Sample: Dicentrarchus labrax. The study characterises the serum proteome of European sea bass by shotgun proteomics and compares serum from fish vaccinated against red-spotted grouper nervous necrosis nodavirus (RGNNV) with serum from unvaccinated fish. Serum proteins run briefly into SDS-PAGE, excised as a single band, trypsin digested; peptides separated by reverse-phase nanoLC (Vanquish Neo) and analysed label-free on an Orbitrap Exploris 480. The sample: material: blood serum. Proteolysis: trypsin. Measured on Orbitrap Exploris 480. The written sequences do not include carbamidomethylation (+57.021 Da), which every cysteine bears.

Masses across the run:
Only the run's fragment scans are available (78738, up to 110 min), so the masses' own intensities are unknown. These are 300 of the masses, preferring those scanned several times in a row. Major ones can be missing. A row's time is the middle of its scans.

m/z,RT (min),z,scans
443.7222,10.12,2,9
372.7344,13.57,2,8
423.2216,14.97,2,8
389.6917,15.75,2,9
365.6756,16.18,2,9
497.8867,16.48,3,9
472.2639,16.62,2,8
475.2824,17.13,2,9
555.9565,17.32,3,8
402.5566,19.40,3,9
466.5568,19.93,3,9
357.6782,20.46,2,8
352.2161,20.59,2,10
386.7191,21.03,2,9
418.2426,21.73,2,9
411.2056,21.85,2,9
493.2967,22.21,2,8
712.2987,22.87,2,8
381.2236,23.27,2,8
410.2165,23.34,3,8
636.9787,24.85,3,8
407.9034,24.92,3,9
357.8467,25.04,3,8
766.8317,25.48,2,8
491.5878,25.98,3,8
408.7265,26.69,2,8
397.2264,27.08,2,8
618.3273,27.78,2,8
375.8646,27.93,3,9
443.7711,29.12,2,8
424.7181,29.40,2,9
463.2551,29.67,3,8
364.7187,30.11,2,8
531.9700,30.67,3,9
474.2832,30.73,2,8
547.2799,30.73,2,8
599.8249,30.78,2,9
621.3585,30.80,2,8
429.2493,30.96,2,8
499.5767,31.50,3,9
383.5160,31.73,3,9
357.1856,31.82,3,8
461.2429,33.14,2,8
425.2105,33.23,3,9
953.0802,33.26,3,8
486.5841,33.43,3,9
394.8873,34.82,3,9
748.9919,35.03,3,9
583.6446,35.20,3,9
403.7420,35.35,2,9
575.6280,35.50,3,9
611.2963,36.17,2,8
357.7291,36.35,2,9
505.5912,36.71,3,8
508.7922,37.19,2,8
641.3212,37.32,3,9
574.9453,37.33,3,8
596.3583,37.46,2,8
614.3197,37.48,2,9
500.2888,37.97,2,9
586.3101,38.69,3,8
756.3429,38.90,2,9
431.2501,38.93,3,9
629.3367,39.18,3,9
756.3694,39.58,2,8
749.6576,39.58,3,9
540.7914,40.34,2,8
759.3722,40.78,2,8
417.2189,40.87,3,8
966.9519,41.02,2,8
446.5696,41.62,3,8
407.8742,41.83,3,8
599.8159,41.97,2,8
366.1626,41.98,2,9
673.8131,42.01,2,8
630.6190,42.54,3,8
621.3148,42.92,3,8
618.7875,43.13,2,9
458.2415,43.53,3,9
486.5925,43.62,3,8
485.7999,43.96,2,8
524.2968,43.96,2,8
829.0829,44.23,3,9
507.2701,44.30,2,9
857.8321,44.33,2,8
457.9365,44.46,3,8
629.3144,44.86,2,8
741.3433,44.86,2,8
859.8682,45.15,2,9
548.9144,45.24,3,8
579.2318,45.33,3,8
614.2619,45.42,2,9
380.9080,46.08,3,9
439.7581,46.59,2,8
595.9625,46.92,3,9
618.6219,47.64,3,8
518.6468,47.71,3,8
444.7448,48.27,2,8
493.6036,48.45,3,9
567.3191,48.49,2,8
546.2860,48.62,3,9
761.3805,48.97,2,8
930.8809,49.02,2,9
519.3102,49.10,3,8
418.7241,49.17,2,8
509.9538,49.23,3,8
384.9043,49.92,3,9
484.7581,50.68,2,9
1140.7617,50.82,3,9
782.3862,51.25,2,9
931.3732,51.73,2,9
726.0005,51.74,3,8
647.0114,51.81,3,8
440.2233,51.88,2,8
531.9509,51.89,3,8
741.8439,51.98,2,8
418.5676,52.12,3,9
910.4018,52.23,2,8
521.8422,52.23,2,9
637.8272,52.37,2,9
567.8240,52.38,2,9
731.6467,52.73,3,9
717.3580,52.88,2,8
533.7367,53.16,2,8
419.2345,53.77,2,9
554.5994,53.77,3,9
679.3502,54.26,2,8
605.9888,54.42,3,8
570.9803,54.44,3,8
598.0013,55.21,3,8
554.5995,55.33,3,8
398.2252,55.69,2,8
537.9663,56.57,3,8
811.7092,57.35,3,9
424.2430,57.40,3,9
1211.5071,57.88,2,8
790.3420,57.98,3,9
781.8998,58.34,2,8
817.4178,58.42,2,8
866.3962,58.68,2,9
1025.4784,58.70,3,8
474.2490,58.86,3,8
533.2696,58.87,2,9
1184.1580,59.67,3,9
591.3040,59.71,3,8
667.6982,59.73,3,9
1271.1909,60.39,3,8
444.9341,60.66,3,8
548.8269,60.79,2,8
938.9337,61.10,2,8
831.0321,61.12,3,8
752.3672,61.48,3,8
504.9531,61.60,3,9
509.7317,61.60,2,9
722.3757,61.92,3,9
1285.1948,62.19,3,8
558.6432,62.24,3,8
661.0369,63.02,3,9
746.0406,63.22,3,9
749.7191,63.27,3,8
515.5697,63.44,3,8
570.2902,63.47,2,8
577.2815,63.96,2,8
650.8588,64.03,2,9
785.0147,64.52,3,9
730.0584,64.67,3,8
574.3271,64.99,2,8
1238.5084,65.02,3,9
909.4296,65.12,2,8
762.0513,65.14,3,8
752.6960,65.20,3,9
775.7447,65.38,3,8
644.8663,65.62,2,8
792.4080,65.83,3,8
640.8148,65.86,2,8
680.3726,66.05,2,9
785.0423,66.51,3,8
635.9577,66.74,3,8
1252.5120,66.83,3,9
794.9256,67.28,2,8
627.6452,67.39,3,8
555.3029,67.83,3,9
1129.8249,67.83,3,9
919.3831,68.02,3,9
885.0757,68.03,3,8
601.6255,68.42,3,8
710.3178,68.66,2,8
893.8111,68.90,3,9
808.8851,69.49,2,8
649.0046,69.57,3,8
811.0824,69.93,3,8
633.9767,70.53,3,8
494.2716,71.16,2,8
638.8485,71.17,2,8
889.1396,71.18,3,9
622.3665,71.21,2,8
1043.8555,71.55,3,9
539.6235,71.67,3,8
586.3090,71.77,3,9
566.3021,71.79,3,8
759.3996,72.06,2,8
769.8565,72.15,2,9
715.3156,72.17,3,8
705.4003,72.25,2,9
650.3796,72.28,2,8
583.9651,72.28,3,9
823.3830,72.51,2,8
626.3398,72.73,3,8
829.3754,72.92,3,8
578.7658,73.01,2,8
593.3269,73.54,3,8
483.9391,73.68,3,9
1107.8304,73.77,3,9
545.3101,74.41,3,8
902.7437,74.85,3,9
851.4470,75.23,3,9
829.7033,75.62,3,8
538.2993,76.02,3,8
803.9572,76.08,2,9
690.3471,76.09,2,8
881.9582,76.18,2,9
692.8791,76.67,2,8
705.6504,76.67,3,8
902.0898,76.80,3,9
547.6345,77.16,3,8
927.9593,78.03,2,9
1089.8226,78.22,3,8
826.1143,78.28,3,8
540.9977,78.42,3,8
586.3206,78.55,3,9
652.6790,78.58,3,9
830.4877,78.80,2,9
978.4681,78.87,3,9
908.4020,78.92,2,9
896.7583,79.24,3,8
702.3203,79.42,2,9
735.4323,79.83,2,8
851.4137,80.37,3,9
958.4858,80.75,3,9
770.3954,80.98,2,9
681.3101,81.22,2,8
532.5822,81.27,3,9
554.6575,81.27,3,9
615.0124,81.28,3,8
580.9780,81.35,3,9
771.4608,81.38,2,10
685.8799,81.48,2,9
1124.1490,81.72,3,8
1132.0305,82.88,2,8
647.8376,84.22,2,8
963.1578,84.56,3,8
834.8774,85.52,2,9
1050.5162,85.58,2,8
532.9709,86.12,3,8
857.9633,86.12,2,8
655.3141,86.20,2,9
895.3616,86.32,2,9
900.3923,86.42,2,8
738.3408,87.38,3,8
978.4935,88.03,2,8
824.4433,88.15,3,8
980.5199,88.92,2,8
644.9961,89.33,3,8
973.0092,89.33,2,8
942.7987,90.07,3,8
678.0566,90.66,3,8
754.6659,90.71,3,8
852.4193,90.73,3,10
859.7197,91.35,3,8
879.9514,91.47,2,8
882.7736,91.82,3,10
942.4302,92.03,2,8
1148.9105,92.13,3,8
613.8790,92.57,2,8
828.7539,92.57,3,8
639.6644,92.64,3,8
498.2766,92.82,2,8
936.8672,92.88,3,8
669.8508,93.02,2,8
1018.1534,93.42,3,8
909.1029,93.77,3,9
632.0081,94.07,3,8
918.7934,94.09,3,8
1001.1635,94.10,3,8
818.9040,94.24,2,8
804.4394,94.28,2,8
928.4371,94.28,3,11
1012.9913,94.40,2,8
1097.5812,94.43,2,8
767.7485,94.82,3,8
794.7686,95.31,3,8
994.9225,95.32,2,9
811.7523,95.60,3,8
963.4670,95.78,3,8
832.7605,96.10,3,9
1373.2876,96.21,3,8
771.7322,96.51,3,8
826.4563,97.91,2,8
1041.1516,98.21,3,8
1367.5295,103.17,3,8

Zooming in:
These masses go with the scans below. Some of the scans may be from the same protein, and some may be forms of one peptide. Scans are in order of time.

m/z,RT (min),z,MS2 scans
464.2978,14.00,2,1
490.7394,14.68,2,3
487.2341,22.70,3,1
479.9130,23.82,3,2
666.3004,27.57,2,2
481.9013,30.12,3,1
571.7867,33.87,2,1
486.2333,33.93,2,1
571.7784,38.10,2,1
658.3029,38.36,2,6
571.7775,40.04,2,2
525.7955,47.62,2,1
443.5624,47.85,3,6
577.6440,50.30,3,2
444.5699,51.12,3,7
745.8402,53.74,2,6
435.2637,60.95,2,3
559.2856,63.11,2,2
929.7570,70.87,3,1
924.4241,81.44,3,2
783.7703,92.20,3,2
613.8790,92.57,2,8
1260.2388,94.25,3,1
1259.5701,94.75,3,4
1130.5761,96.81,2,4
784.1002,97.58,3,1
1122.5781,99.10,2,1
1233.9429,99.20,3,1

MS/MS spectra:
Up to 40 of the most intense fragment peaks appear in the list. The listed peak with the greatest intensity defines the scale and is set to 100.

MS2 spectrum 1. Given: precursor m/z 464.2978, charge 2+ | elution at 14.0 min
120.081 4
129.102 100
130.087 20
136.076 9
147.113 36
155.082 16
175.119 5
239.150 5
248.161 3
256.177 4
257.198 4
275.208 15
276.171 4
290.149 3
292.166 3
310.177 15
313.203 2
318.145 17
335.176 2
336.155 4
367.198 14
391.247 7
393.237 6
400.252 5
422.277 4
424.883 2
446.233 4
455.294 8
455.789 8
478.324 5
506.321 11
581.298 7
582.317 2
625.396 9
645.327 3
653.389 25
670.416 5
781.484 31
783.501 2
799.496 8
Marked peaks: 120.081: imm(F); 129.102: y1-H2O; 130.087: y1-NH3; 147.113: y1; 239.150: b2-NH3; 256.177: b2; 257.198: y2-H2O; 275.208: y2; 276.171: internal-FK; 391.247: b6++; 393.237: b3; 422.277: y3; 455.294: precursor-H2O++; 455.789: precursor-NH3++; 478.324: a4; 506.321: b4; 625.396: a5; 653.389: b5; 781.484: b6
Peptide call: VRHIFKK
P(correct): 0.98
Lower-ranked matches: nothing close

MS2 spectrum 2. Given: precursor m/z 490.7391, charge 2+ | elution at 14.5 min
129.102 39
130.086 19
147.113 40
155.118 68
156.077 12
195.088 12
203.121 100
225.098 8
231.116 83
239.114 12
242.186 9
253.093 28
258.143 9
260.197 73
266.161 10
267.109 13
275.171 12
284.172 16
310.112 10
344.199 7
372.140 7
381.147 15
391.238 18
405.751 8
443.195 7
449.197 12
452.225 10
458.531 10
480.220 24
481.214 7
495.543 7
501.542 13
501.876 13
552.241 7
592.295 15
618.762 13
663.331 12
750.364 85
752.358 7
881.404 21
Marked peaks: 129.102: y1-H2O; 130.086: y1-NH3; 147.113: y1; 203.121: a2; 231.116: b2; 258.143: y2-NH3; 275.171: y2; 592.295: y5; 663.331: y6; 750.364: y7; 881.404: y8
Peptide call: VMSATSEQK
P(correct): 0.99
Lower-ranked matches: nothing close

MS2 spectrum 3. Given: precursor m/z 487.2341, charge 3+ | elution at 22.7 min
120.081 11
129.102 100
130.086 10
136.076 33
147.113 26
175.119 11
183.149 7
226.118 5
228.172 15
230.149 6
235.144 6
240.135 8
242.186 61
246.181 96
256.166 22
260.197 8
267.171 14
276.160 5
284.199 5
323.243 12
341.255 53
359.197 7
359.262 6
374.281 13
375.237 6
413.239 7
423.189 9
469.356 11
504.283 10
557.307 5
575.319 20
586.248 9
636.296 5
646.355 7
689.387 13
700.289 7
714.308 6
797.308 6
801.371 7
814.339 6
Marked peaks: 120.081: imm(F); 129.102: y1-H2O; 130.086: y1-NH3; 136.076: imm(Y); 147.113: y1; 276.160: y2; 375.237: b3; 423.189: y3; 504.283: b4; 557.307: b5-H2O; 575.319: b5; 586.248: y4; 636.296: y5-CH4SO; 646.355: b6; 700.289: y5; 797.308: y6-NH3; 814.339: y6
Peptide call: KFVEAANNYM(ox)EK
P(correct): 0.99
Lower-ranked matches: nothing close

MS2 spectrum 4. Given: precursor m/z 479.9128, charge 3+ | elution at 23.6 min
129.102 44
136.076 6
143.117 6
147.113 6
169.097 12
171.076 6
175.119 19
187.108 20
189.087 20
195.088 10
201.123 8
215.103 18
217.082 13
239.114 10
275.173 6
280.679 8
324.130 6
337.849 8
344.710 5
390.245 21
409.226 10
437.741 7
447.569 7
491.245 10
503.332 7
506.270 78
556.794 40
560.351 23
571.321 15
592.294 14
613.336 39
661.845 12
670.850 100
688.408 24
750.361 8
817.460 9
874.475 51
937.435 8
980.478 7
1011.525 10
Compared with scan 2, the neutral mass is about 457.25 Da heavier. Recurring here: scan 2's y1, y2, y5 and y7.
Marked peaks: 129.102: y1-H2O; 147.113: y1; 189.087: a2; 217.082: b2; 275.173: y2; 491.245: y4; 592.294: y5; 750.361: y7; 980.478: y9
Peptide call: SEIKVMSATSEQK
P(correct): 0.90
Lower-ranked matches: nothing close
Probably mixed in: VDLTHGEGAGLSKR (3+), giving 175.119: y1; 215.103: b2; 390.245: y3; 503.332: y4; 560.351: y5; 688.408: y7; 874.475: y9; 937.435: b10

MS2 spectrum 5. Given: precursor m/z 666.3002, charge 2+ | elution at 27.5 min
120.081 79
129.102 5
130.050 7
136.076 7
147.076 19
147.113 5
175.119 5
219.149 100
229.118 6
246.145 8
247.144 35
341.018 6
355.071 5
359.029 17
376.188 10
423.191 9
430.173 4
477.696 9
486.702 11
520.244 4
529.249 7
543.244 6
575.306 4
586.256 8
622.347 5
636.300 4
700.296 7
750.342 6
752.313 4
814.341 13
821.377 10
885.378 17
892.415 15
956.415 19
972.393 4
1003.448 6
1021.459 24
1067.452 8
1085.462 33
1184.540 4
Relative to scan 3, the neutral mass is about 128.09 Da lighter. The peaks in common include that scan's y1, y3, y4, y5 and y6. Moved by the same mass: scan 3's b3 to 247.144 (b2 here), b4 to 376.188 (b3 here).
Marked peaks: 120.081: imm(F); 129.102: y1-H2O; 136.076: imm(Y); 147.113: y1; 219.149: a2; 229.118: internal-VE; 247.144: b2; 376.188: b3; 423.191: y3; 586.256: y4; 636.300: y5-CH4SO; 700.296: y5; 750.342: y6-CH4SO; 814.341: y6; 821.377: y7-CH4SO; 885.378: y7; 892.415: y8-CH4SO; 956.415: y8; 1021.459: y9-CH4SO; 1067.452: y9-H2O; 1085.462: y9
Peptide call: FVEAANNYM(ox)EK
P(correct): 0.99
Lower-ranked matches: nothing close

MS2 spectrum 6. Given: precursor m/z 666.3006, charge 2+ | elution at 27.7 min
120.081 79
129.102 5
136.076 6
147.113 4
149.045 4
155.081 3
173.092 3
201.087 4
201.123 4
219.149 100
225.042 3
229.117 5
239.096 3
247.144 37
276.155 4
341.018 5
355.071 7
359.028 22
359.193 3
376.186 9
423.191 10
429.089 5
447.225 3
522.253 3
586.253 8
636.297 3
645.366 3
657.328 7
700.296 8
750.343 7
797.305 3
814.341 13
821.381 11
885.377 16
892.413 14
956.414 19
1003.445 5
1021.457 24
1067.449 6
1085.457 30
The same precursor as scan 5 and at about the same time. The peaks in common include scan 5's y1, y3, y4, y5, y6, y7, y8 and y9.
Marked peaks: 120.081: imm(F); 129.102: y1-H2O; 136.076: imm(Y); 147.113: y1; 173.092: internal-EA-CO; 201.087: internal-EA; 201.123: internal-VE-CO; 219.149: a2; 229.117: internal-VE; 247.144: b2; 276.155: y2; 359.193: y3-CH4SO; 376.186: b3; 423.191: y3; 447.225: b4; 522.253: y4-CH4SO; 586.253: y4; 636.297: y5-CH4SO; 700.296: y5; 750.343: y6-CH4SO; 814.341: y6; 821.381: y7-CH4SO; 885.377: y7; 892.413: y8-CH4SO; 956.414: y8; 1021.457: y9-CH4SO; 1067.449: y9-H2O; 1085.457: y9
Peptide call: FVEAANNYM(ox)EK
P(correct): 0.99
Lower-ranked matches: nothing close

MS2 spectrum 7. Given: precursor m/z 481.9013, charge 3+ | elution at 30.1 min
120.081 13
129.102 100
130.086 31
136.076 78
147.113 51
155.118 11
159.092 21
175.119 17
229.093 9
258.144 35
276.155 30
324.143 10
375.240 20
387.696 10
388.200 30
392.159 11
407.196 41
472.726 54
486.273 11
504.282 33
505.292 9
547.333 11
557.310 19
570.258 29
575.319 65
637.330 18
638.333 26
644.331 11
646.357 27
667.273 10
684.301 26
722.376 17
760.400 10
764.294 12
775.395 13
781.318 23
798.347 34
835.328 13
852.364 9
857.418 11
Relative to scan 3, the neutral mass is about 16.00 Da lighter. Recurring here: scan 3's b3, b4, b5, b6, y1 and y2. Moved by the same mass: scan 3's y3 to 407.196, y4 to 570.258, y5 to 684.301, y6 to 798.347.
Marked peaks: 120.081: imm(F); 129.102: y1-H2O; 130.086: y1-NH3; 136.076: imm(Y); 147.113: y1; 229.093: internal-NN; 258.144: y2-H2O; 276.155: y2; 375.240: b3; 392.159: internal-NNY; 407.196: y3; 486.273: b4-H2O; 504.282: b4; 557.310: b5-H2O; 570.258: y4; 575.319: b5; 646.357: b6; 667.273: y5-NH3; 684.301: y5; 760.400: b7; 781.318: y6-NH3; 798.347: y6; 857.418: b8-NH3
Peptide call: KFVEAANNYMEK
P(correct): 0.99
Lower-ranked matches: nothing close

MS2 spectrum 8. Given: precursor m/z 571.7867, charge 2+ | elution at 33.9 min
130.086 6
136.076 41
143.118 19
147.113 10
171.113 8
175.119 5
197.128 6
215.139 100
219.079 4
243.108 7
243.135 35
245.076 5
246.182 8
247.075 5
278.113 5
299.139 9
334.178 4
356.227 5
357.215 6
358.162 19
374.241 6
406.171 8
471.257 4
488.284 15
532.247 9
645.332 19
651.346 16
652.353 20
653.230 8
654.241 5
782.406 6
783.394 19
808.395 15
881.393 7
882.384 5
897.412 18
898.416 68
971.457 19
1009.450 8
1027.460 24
Marked peaks: 136.076: imm(Y); 143.118: a2; 171.113: b2; 175.119: y1; 334.178: b3; 532.247: y4; 645.332: y5; 808.395: y6; 971.457: y7
Peptide call: AVYYLNNER as its M+1 isotope
P(correct): 0.99
Lower-ranked matches: nothing close

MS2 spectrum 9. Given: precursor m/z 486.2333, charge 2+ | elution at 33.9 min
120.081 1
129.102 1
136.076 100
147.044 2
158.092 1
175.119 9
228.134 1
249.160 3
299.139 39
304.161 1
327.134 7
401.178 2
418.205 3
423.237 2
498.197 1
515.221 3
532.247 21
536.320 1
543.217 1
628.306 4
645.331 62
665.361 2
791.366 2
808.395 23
Marked peaks: 136.076: imm(Y); 158.092: y1-NH3; 175.119: y1; 228.134: internal-LN; 299.139: a2; 304.161: y2; 327.134: b2; 401.178: y3-NH3; 418.205: y3; 515.221: y4-NH3; 532.247: y4; 628.306: y5-NH3; 645.331: y5; 791.366: y6-NH3; 808.395: y6
Peptide call: YYLNNER
P(correct): 0.99
Lower-ranked matches: nothing close

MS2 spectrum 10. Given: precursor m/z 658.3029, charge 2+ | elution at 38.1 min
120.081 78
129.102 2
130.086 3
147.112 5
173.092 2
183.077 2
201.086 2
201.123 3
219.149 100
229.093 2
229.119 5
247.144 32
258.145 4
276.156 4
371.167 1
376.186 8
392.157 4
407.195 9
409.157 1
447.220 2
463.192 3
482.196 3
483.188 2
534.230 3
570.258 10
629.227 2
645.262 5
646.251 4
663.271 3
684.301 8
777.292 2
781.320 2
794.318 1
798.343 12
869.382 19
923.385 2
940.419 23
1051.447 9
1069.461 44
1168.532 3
Against scan 5, this peptide measures about 15.99 Da lighter. The peaks in common include that scan's b2, b3 and y1. Moved by the same mass: that scan's y3 to 407.195, y4 to 570.258, y5 to 684.301, y6 to 798.343, y7 to 869.382.
Marked peaks: 120.081: imm(F); 129.102: y1-H2O; 130.086: y1-NH3; 147.112: y1; 173.092: internal-EA-CO; 183.077: internal-EA-H2O; 201.086: internal-EA; 201.123: internal-VE-CO; 219.149: a2; 229.093: internal-NN; 229.119: internal-VE; 247.144: b2; 258.145: y2-H2O; 276.156: y2; 371.167: internal-AANN; 376.186: b3; 392.157: internal-NNY; 407.195: y3; 409.157: internal-NYM; 447.220: b4; 463.192: internal-ANNY; 570.258: y4; 684.301: y5; 781.320: y6-NH3; 798.343: y6; 869.382: y7; 923.385: y8-NH3; 940.419: y8; 1051.447: y9-H2O; 1069.461: y9; 1168.532: y10
Peptide call: FVEAANNYMEK
P(correct): 0.99
Lower-ranked matches: nothing close

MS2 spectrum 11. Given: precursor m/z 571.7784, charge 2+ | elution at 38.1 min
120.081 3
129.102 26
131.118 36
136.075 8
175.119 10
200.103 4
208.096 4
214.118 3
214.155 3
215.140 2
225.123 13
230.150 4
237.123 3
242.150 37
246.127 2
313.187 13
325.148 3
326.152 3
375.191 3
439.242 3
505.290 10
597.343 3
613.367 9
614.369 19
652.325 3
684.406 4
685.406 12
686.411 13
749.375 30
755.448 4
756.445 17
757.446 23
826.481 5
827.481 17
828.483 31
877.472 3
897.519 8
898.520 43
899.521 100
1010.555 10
Marked peaks: no assignments
Peptide call: no confident match

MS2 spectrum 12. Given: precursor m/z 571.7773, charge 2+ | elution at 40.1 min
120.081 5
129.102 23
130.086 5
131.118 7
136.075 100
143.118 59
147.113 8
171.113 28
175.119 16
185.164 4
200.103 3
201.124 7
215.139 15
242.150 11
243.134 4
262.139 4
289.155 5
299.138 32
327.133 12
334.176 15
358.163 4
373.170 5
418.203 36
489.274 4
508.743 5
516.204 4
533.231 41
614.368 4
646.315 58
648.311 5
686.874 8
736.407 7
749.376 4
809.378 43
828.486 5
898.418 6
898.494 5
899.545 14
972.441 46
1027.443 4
Marked peaks: 136.075: imm(Y); 143.118: a2; 171.113: b2; 175.119: y1; 299.138: internal-YY-CO; 327.133: internal-YY; 334.176: b3; 418.203: y3; 516.204: y4-NH3; 533.231: y4; 646.315: y5; 809.378: y6; 972.441: y7
Peptide call: AVYYLN(deam)NER
P(correct): 0.98
Lower-ranked matches: nothing close

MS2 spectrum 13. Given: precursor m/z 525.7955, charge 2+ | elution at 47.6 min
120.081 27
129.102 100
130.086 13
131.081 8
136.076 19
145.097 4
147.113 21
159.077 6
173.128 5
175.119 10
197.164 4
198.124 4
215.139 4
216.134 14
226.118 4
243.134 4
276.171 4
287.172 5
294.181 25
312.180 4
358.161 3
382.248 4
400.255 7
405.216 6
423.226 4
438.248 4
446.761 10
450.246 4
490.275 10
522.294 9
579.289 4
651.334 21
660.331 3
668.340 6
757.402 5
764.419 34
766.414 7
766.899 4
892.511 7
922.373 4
Marked peaks: 120.081: imm(F); 129.102: y1-H2O; 130.086: y1-NH3; 131.081: a2; 147.113: y1; 159.077: b2; 198.124: internal-SK-H2O; 215.139: internal-IE-CO; 216.134: internal-SK; 243.134: internal-IE; 276.171: y2-H2O; 287.172: b3; 294.181: y2; 358.161: internal-EVE; 382.248: b4-H2O; 400.255: b4; 405.216: y3-H2O; 423.226: y3; 438.248: y7-NH3++; 446.761: y7++; 490.275: y8++; 522.294: y4; 651.334: y5; 757.402: b7; 764.419: y6; 892.511: y7
Peptide call: ASKIEVEFK
P(correct): 0.99
Lower-ranked matches: nothing close

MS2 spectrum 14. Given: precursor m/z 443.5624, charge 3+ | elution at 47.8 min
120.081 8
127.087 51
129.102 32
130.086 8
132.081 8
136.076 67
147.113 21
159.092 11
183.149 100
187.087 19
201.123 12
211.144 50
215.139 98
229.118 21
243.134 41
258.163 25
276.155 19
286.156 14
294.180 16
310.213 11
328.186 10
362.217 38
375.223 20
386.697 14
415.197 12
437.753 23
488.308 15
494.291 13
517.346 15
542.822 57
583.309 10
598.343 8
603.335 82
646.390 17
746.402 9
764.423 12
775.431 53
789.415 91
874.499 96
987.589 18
Compared with scan 13, this peptide measures about 278.09 Da heavier. The peaks in common include scan 13's y1, y2 and y6.
Marked peaks: 120.081: imm(F); 129.102: y1-H2O; 130.086: y1-NH3; 136.076: imm(Y); 147.113: y1; 294.180: y2; 437.753: y7-H2O++; 583.309: y10++; 746.402: y6-H2O; 764.423: y6; 874.499: y7-H2O
Peptide call: YDASKIEVEFK
P(correct): 0.90
Lower-ranked matches: nothing close
Probably mixed in: LEPIVEELRTK (3+), giving 243.134: b2; 517.346: y4; 646.390: y5; 775.431: y6; 987.589: y8

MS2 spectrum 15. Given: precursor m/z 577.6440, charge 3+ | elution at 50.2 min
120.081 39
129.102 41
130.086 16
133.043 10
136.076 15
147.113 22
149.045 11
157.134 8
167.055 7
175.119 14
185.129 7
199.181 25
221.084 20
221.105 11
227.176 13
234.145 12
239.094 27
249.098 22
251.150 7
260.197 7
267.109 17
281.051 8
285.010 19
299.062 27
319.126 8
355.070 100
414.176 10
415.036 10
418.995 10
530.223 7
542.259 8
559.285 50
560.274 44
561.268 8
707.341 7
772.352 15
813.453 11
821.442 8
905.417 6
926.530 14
Marked peaks: 129.102: y1-H2O; 130.086: y1-NH3; 147.113: y1; 260.197: y2; 530.223: b4; 772.352: b6
Peptide call: RDEELELELKSEIK
P(correct): 0.90
Lower-ranked matches: nothing close

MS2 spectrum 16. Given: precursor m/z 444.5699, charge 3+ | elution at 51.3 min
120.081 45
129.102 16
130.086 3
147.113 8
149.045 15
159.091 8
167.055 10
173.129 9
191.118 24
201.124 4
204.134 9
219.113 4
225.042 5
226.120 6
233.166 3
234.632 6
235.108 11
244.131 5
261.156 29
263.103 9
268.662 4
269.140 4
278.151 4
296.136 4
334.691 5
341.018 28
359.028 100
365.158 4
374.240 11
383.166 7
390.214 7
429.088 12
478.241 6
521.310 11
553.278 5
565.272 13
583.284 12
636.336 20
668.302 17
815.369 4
Marked peaks: 120.081: imm(F); 129.102: y1-H2O; 130.086: y1-NH3; 147.113: y1; 244.131: y2-NH3; 261.156: y2; 296.136: b3; 365.158: b4-H2O; 374.240: y3; 383.166: b4; 478.241: b5-H2O; 521.310: y4; 565.272: b6-H2O; 583.284: b6; 636.336: y5
Peptide call: GTHSISLDFINK
P(correct): 0.99
Lower-ranked matches: nothing close

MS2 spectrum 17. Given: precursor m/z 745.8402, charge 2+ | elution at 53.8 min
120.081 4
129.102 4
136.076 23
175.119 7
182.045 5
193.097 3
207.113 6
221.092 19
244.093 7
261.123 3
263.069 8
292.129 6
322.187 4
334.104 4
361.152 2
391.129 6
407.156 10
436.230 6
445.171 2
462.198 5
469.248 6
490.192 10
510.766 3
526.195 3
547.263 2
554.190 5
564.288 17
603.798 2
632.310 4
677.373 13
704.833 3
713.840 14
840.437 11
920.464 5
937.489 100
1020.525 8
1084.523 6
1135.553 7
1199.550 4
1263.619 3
Marked peaks: 120.081: imm(F); 136.076: imm(Y); 175.119: y1; 193.097: a2; 221.092: b2; 244.093: internal-GAD; 261.123: internal-PY; 263.069: internal-DM(ox); 292.129: b3; 322.187: y2; 334.104: internal-ADM(ox); 391.129: internal-GADM(ox); 407.156: b4; 436.230: y3; 469.248: y7++; 490.192: b5-CH4SO; 526.195: a5; 547.263: y4-NH3; 554.190: b5; 564.288: y4; 677.373: y5; 713.840: precursor-CH4SO++; 840.437: y6; 920.464: y7-NH3; 937.489: y7; 1020.525: y8-CH4SO; 1084.523: y8; 1135.553: y9-CH4SO; 1199.550: y9; 1263.619: y11-CH4SO
Peptide call: YGADM(ox)PYIQNFR
P(correct): 0.99
Lower-ranked matches: nothing close

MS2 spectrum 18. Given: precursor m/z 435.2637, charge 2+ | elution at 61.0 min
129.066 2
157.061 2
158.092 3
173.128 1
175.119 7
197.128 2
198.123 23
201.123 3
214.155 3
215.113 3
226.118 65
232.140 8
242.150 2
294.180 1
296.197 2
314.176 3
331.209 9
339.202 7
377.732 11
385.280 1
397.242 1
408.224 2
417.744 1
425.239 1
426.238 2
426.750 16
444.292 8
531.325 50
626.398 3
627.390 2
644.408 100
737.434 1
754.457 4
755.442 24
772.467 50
Marked peaks: 158.092: y1-NH3; 173.128: internal-LS-CO; 175.119: y1; 198.123: a2; 201.123: internal-LS; 214.155: internal-QL-CO; 215.113: y2-NH3; 226.118: b2; 232.140: y2; 242.150: internal-QL; 331.209: y3; 339.202: b3; 377.732: y7-H2O++; 408.224: b4-H2O; 426.238: b4; 426.750: precursor-NH3++; 444.292: y4; 531.325: y5; 626.398: y6-H2O; 644.408: y6; 754.457: y7-H2O; 755.442: y7-NH3; 772.467: y7
Peptide call: PQLSLVGR
P(correct): 0.99
Lower-ranked matches: nothing close

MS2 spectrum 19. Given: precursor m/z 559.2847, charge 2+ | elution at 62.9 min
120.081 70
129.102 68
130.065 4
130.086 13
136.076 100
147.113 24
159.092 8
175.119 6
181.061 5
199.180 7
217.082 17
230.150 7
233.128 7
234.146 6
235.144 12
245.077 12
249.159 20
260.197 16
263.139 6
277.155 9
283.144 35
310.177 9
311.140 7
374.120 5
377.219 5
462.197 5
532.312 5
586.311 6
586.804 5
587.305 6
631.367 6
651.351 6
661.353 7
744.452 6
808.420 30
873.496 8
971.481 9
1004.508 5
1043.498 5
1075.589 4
Marked peaks: 129.102: y1-H2O; 130.086: y1-NH3; 147.113: y1; 217.082: a2; 245.077: b2; 260.197: y2; 374.120: b3; 631.367: y5; 744.452: y6; 873.496: y7
Peptide call: DEELELELK
P(correct): 0.99
Lower-ranked matches: nothing close
Probably mixed in: FYFENALSK (2+), giving 234.146: y2; 311.140: b2; 532.312: y5; 661.353: y6; 808.420: y7; 971.481: y8

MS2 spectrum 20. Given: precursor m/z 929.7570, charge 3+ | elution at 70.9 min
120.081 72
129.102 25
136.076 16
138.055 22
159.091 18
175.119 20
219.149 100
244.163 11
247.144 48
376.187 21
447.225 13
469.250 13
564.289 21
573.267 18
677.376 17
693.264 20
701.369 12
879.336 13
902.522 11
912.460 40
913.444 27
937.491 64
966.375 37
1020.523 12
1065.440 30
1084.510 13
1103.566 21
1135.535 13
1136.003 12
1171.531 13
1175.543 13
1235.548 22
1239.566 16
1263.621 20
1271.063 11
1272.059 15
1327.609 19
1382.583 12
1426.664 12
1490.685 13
Against scan 17, the neutral mass is about 1296.58 Da heavier. Recurring here: scan 17's y1, y4, y5, y7 and y7++.
Marked peaks: 120.081: imm(F); 136.076: imm(Y); 175.119: y1; 219.149: a2; 247.144: b2; 376.187: b3; 447.225: b4; 469.250: y7++; 564.289: y4; 677.376: y5; 937.491: y7; 1020.523: y8-CH4SO; 1271.063: y21++; 1327.609: y11; 1490.685: y12
Peptide call: FVEAANNYMEKYGADM(ox)PYIQNFR
P(correct): 0.90
Lower-ranked matches: nothing close

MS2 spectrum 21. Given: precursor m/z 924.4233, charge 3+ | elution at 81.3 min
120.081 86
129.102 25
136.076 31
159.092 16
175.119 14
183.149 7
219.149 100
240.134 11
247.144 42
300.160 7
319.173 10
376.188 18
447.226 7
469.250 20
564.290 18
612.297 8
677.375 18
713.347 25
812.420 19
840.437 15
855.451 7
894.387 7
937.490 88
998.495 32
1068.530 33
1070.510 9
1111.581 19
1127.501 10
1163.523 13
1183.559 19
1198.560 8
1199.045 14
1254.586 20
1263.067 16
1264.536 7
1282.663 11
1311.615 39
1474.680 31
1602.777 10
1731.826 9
Compared with scan 20, this peptide measures about 16.00 Da lighter. The peaks in common include scan 20's b2, b3, b4, y1, y4, y5, y7 and y7++. Shifted by that mass, divided by the ion's charge: scan 20's y11 to 1311.615, y12 to 1474.680, y21++ to 1263.067.
Marked peaks: 120.081: imm(F); 136.076: imm(Y); 175.119: y1; 219.149: a2; 247.144: b2; 376.188: b3; 447.226: b4; 469.250: y7++; 564.290: y4; 677.375: y5; 840.437: y6; 937.490: y7; 1068.530: y8; 1127.501: y18++; 1183.559: y9; 1198.560: y20++; 1254.586: y10; 1263.067: y21++; 1311.615: y11; 1474.680: y12; 1602.777: y13; 1731.826: y14
Peptide call: FVEAANNYMEKYGADMPYIQNFR
P(correct): 0.99
Lower-ranked matches: nothing close

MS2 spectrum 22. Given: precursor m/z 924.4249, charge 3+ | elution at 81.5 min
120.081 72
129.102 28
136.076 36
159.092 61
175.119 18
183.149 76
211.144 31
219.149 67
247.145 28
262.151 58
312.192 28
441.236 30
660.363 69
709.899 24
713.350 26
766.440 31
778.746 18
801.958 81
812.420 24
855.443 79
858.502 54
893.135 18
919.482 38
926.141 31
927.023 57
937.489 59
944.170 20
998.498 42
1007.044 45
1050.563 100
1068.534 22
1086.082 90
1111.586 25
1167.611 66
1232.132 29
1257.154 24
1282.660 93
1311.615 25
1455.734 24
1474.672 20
Same precursor as scan 21 and at about the same time. Shared peaks include scan 21's b2, y1, y7, y8, y11 and y12.
Marked peaks: 120.081: imm(F); 136.076: imm(Y); 175.119: y1; 219.149: a2; 247.145: b2; 937.489: y7; 1068.534: y8; 1311.615: y11; 1474.672: y12
Peptide call: FVEAANNYMEKYGADMPYIQNFR
P(correct): 0.90
Lower-ranked matches: nothing close

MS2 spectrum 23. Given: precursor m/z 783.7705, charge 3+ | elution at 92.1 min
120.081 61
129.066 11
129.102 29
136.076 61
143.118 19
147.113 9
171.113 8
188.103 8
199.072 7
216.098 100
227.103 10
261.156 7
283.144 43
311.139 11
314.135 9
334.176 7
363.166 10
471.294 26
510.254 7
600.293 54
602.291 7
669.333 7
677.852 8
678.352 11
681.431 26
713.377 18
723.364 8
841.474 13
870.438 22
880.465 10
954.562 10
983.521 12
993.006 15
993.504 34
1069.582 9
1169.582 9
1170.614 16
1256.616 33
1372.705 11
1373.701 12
Marked peaks: 120.081: imm(F); 129.102: y1-H2O; 136.076: imm(Y); 143.118: a2; 147.113: y1; 171.113: b2; 261.156: y3; 334.176: b3; 471.294: y5; 681.431: y7
Peptide call: AVYYLNNERFTIAIPLPLGGK
P(correct): 0.90
Lower-ranked matches: nothing close

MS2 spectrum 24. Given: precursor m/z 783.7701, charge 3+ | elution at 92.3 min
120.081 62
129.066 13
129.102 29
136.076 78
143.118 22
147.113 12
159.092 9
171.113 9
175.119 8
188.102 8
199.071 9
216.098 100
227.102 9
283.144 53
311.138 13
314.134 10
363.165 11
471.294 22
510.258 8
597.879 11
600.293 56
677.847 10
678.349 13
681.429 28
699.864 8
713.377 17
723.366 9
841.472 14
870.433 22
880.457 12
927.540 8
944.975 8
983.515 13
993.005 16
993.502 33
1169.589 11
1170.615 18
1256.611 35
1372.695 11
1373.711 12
The same precursor as scan 23 and at about the same time. Shared peaks include that scan's b2, y1, y5 and y7.
Marked peaks: 120.081: imm(F); 129.102: y1-H2O; 136.076: imm(Y); 143.118: a2; 147.113: y1; 171.113: b2; 471.294: y5; 681.429: y7
Peptide call: AVYYLNNERFTIAIPLPLGGK
P(correct): 0.60
Lower-ranked matches: nothing close

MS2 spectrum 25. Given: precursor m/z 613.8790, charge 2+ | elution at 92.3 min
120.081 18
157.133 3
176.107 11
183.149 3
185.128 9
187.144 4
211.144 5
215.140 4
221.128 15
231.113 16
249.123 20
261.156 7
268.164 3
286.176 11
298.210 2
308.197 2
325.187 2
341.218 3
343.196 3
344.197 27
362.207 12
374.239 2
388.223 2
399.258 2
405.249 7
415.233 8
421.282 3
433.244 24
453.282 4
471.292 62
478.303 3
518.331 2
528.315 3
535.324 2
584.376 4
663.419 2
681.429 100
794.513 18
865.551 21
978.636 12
Relative to scan 23, this peptide measures about 1122.55 Da lighter. Shared peaks include that scan's y3, y5 and y7.
Marked peaks: 120.081: imm(F); 157.133: internal-IA-CO; 183.149: internal-IP-CO; 185.128: internal-IA; 187.144: internal-TI-CO; 211.144: internal-IP; 215.140: internal-TI; 221.128: a2; 231.113: b2-H2O; 249.123: b2; 261.156: y3; 268.164: internal-PLG; 286.176: internal-TIA; 298.210: internal-IAI; 308.197: internal-PLP; 325.187: internal-PLGG; 341.218: y7++; 344.197: b3-H2O; 362.207: b3; 374.239: y4; 399.258: internal-TIAI; 405.249: a4; 415.233: b4-H2O; 421.282: internal-IPLP; 433.244: b4; 471.292: y5; 478.303: internal-PLPLG; 528.315: b5-H2O; 535.324: internal-PLPLGG; 584.376: y6; 681.429: y7; 794.513: y8; 865.551: y9; 978.636: y10
Peptide call: FTIAIPLPLGGK
P(correct): 0.99
Lower-ranked matches: nothing close

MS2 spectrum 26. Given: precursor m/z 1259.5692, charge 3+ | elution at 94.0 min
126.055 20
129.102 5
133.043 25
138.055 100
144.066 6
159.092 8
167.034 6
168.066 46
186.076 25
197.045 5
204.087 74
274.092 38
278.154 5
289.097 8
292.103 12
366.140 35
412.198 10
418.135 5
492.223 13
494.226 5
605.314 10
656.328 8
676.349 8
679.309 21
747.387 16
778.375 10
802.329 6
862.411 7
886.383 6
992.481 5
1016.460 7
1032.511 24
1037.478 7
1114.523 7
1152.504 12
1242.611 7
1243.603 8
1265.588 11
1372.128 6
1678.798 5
Marked peaks: 129.102: y1-H2O; 278.154: y2; 494.226: y4; 679.309: y6; 778.375: y7; 1016.460: b10-H2O; 1037.478: y9; 1152.504: y10; 1265.588: y11; 1372.128: y24++
Peptide call: SDVNTDTTSLPNSDM(ox)LQTYGNQLLDMQVGQTDMK
P(correct): 0.60
Lower-ranked matches: nothing close

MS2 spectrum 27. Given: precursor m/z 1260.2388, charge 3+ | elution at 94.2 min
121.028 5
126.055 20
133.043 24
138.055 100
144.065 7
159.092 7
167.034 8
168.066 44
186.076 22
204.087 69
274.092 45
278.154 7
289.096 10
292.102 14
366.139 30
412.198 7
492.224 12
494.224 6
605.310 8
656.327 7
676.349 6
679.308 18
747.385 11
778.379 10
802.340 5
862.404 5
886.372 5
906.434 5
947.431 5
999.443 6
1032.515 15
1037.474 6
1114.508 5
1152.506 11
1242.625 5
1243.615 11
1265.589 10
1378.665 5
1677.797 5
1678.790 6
Marked peaks: 278.154: y2; 494.224: y4; 679.308: y6; 778.379: y7; 906.434: y8; 1037.474: y9; 1152.506: y10; 1265.589: y11; 1378.665: y12; 1677.797: y15; 1678.790: y15 isotope
Peptide call: SDVNTDTTSLPNSDM(ox)LQTYGNQLLDMQVGQTDMK as its M+2 isotope
P(correct): 0.85
Lower-ranked matches: nothing close

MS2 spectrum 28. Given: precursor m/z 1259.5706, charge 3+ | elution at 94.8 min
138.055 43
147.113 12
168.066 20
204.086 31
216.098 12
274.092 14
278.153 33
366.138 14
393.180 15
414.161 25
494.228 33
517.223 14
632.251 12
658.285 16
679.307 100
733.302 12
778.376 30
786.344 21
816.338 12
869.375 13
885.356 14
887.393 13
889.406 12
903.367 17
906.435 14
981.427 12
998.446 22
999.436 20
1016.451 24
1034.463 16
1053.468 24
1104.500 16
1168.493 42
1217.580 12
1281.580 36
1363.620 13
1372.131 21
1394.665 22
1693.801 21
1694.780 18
Marked peaks: 147.113: y1; 216.098: internal-NT; 278.153: y2; 393.180: y3; 414.161: internal-PNSD; 494.228: y4; 517.223: b5; 632.251: b6; 658.285: internal-PNSDML; 679.307: y6; 733.302: b7; 778.376: y7; 816.338: b8-H2O; 889.406: y8-NH3; 903.367: b9-H2O; 906.435: y8; 1016.451: b10-H2O; 1034.463: b10; 1053.468: y9; 1104.500: y10-CH4SO; 1168.493: y10; 1217.580: y11-CH4SO; 1281.580: y11; 1363.620: y24-NH3++; 1372.131: y24++; 1394.665: y12; 1693.801: y15
Peptide call: SDVNTDTTSLPNSDMLQTYGNQLLDM(ox)QVGQTDMK
P(correct): 0.90
Lower-ranked matches: nothing close

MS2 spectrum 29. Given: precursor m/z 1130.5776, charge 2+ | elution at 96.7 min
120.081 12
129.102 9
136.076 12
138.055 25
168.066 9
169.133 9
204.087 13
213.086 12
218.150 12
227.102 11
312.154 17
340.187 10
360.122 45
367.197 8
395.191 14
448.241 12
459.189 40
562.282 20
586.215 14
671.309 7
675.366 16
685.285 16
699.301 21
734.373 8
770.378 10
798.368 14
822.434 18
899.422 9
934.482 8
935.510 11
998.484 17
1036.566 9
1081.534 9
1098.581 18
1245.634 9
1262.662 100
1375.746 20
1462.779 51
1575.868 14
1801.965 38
Marked peaks: 120.081: imm(F); 129.102: y1-H2O; 169.133: a2; 213.086: internal-PD; 218.150: y2; 227.102: internal-PE; 312.154: b3; 340.187: internal-PEI; 360.122: internal-PDM(ox); 395.191: b4-CH4SO; 448.241: y4; 459.189: b4; 562.282: y5; 586.215: internal-PDM(ox)PE; 675.366: y6; 685.285: b6; 699.301: internal-PDM(ox)PEI; 734.373: b7-CH4SO; 770.378: a7; 798.368: b7; 822.434: y7; 934.482: b9-CH4SO; 935.510: y8; 998.484: b9; 1036.566: y9; 1245.634: y11-NH3; 1262.662: y11; 1375.746: y12; 1462.779: y13; 1575.868: y14; 1801.965: y16
Peptide call: VPDM(ox)PEISLPETLFLNTEAK
P(correct): 0.99
Lower-ranked matches: nothing close

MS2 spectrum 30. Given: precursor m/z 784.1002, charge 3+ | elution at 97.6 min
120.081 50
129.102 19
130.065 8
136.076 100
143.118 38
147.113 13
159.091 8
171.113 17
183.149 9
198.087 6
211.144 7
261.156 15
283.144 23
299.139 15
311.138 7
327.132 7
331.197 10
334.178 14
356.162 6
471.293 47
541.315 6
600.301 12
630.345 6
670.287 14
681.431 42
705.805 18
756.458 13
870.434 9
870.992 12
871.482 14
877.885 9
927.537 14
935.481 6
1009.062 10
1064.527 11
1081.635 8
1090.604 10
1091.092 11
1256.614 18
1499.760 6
Compared with scan 23, this peptide measures about 0.99 Da heavier. Recurring here: scan 23's b2, b3, y1, y3, y5 and y7.
Marked peaks: 120.081: imm(F); 129.102: y1-H2O; 136.076: imm(Y); 143.118: a2; 147.113: y1; 171.113: b2; 183.149: internal-IP-CO; 211.144: internal-IP; 261.156: y3; 299.139: internal-YY-CO; 327.132: internal-YY; 334.178: b3; 471.293: y5; 681.431: y7; 756.458: y14++; 870.992: y16++; 927.537: y17++; 1009.062: y18++; 1090.604: y19++
Peptide call: AVYYLNN(deam)ERFTIAIPLPLGGK
P(correct): 0.65
Lower-ranked matches: AVYYLN(deam)NERFTIAIPLPLGGK 0.25
Positional isomers that this scan does not fully resolve.

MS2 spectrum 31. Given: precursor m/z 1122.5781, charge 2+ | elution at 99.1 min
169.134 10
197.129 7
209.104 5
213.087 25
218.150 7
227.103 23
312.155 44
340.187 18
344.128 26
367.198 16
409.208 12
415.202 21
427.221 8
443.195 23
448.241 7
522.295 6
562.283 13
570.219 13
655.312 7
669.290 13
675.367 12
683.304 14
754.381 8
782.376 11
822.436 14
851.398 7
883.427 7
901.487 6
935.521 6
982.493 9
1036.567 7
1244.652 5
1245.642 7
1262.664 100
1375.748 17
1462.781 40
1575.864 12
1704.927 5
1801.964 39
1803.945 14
Compared with scan 29, the neutral mass is about 16.00 Da lighter. Shared peaks include that scan's y7, y8, y9, y11, y12, y13, y14 and y16. Shifted by that mass: scan 29's b4 to 443.195, b6 to 669.290, b7 to 782.376, b9 to 982.493.
Marked peaks: 169.134: a2; 197.129: b2; 213.087: internal-PD; 218.150: y2; 227.103: internal-PE; 312.155: b3; 340.187: internal-PEI; 344.128: internal-PDM; 415.202: a4; 427.221: internal-PEIS; 443.195: b4; 448.241: y4; 562.283: y5; 570.219: internal-PDMPE; 669.290: b6; 675.367: y6; 683.304: internal-PDMPEI; 754.381: a7; 782.376: b7; 822.436: y7; 851.398: b8-H2O; 901.487: y16++; 935.521: y8; 982.493: b9; 1036.567: y9; 1244.652: y11-H2O; 1245.642: y11-NH3; 1262.664: y11; 1375.748: y12; 1462.781: y13; 1575.864: y14; 1801.964: y16
Peptide call: VPDMPEISLPETLFLNTEAK
P(correct): 0.99
Lower-ranked matches: nothing close

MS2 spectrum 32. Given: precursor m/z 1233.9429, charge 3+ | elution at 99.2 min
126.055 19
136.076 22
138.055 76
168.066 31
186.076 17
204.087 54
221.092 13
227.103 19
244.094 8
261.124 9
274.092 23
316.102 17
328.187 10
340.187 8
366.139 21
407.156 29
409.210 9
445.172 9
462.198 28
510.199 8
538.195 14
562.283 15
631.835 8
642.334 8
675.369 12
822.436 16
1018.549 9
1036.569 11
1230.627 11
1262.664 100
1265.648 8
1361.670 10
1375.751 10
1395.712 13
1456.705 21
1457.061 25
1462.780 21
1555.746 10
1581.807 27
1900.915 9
Compared with scan 31, the neutral mass is about 1455.67 Da heavier. Shared peaks include that scan's y5, y6, y7, y9, y11, y12 and y13.
Marked peaks: 136.076: imm(Y); 221.092: b2; 227.103: internal-PE; 244.094: internal-GAD; 261.124: internal-PY; 340.187: internal-PEI; 407.156: b4; 510.199: a5; 538.195: b5; 562.283: y5; 631.835: y11++; 675.369: y6; 822.436: y7; 1018.549: y9-H2O; 1036.569: y9; 1262.664: y11; 1265.648: y22-NH3++; 1375.751: y12; 1462.780: y13; 1555.746: b13; 1581.807: y27++
Peptide call: YGADMPYIQNFRVPDMPEISLPETLFLNTEAK
P(correct): 0.90
Lower-ranked matches: nothing close

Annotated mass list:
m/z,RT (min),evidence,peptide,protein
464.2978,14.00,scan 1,VRHIFKK,apobb.1
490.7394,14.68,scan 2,VMSATSEQK,apobb.1
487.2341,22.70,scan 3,KFVEAANNYM(ox)EK,apobb.1
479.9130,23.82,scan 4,SEIKVMSATSEQK,apobb.1
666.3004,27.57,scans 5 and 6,FVEAANNYM(ox)EK,apobb.1
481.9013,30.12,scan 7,KFVEAANNYMEK,apobb.1
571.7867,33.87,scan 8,AVYYLNNER as its M+1 isotope,apobb.1
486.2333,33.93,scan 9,YYLNNER,apobb.1
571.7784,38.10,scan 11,unknown,-
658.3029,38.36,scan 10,FVEAANNYMEK,apobb.1
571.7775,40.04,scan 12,AVYYLN(deam)NER,apobb.1
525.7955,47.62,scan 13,ASKIEVEFK,apobb.1
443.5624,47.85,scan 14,YDASKIEVEFK,apobb.1
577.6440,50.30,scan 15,RDEELELELKSEIK,apobb.1
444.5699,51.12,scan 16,GTHSISLDFINK,apobb.1
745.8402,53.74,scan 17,YGADM(ox)PYIQNFR,apobb.1
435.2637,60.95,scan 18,PQLSLVGR,apobb.1
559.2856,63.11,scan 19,DEELELELK,apobb.1
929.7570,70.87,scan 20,FVEAANNYMEKYGADM(ox)PYIQNFR,apobb.1
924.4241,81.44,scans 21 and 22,FVEAANNYMEKYGADMPYIQNFR,apobb.1
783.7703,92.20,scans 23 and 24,AVYYLNNERFTIAIPLPLGGK,apobb.1
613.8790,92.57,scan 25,FTIAIPLPLGGK,apobb.1
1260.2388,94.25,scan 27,SDVNTDTTSLPNSDM(ox)LQTYGNQLLDMQVGQTDMK as its M+2 isotope,apobb.1
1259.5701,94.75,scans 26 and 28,SDVNTDTTSLPNSDMLQTYGNQLLDM(ox)QVGQTDMK,apobb.1
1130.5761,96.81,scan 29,VPDM(ox)PEISLPETLFLNTEAK,apobb.1
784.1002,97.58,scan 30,AVYYLNN(deam)ERFTIAIPLPLGGK (site uncertain),apobb.1
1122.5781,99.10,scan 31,VPDMPEISLPETLFLNTEAK,apobb.1
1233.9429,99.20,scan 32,YGADMPYIQNFRVPDMPEISLPETLFLNTEAK,apobb.1

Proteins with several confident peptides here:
- Scans 1, 2, 3, 4, 5, 6, 7, 8, 9, 10, 12, 13, 14, 15, 16, 17, 18, 19, 20, 21, 22, 23, 25, 27, 28, 29, 30, 31 and 32: 20 peptides of Vitellogenin domain-containing protein (apobb.1, A0A8C4GX89). These scans cover residues 1063-1074, 1077-1084, 1116-1138 and 1143-1258 of its 3807 residues. Scans 24 and 26 may belong here too.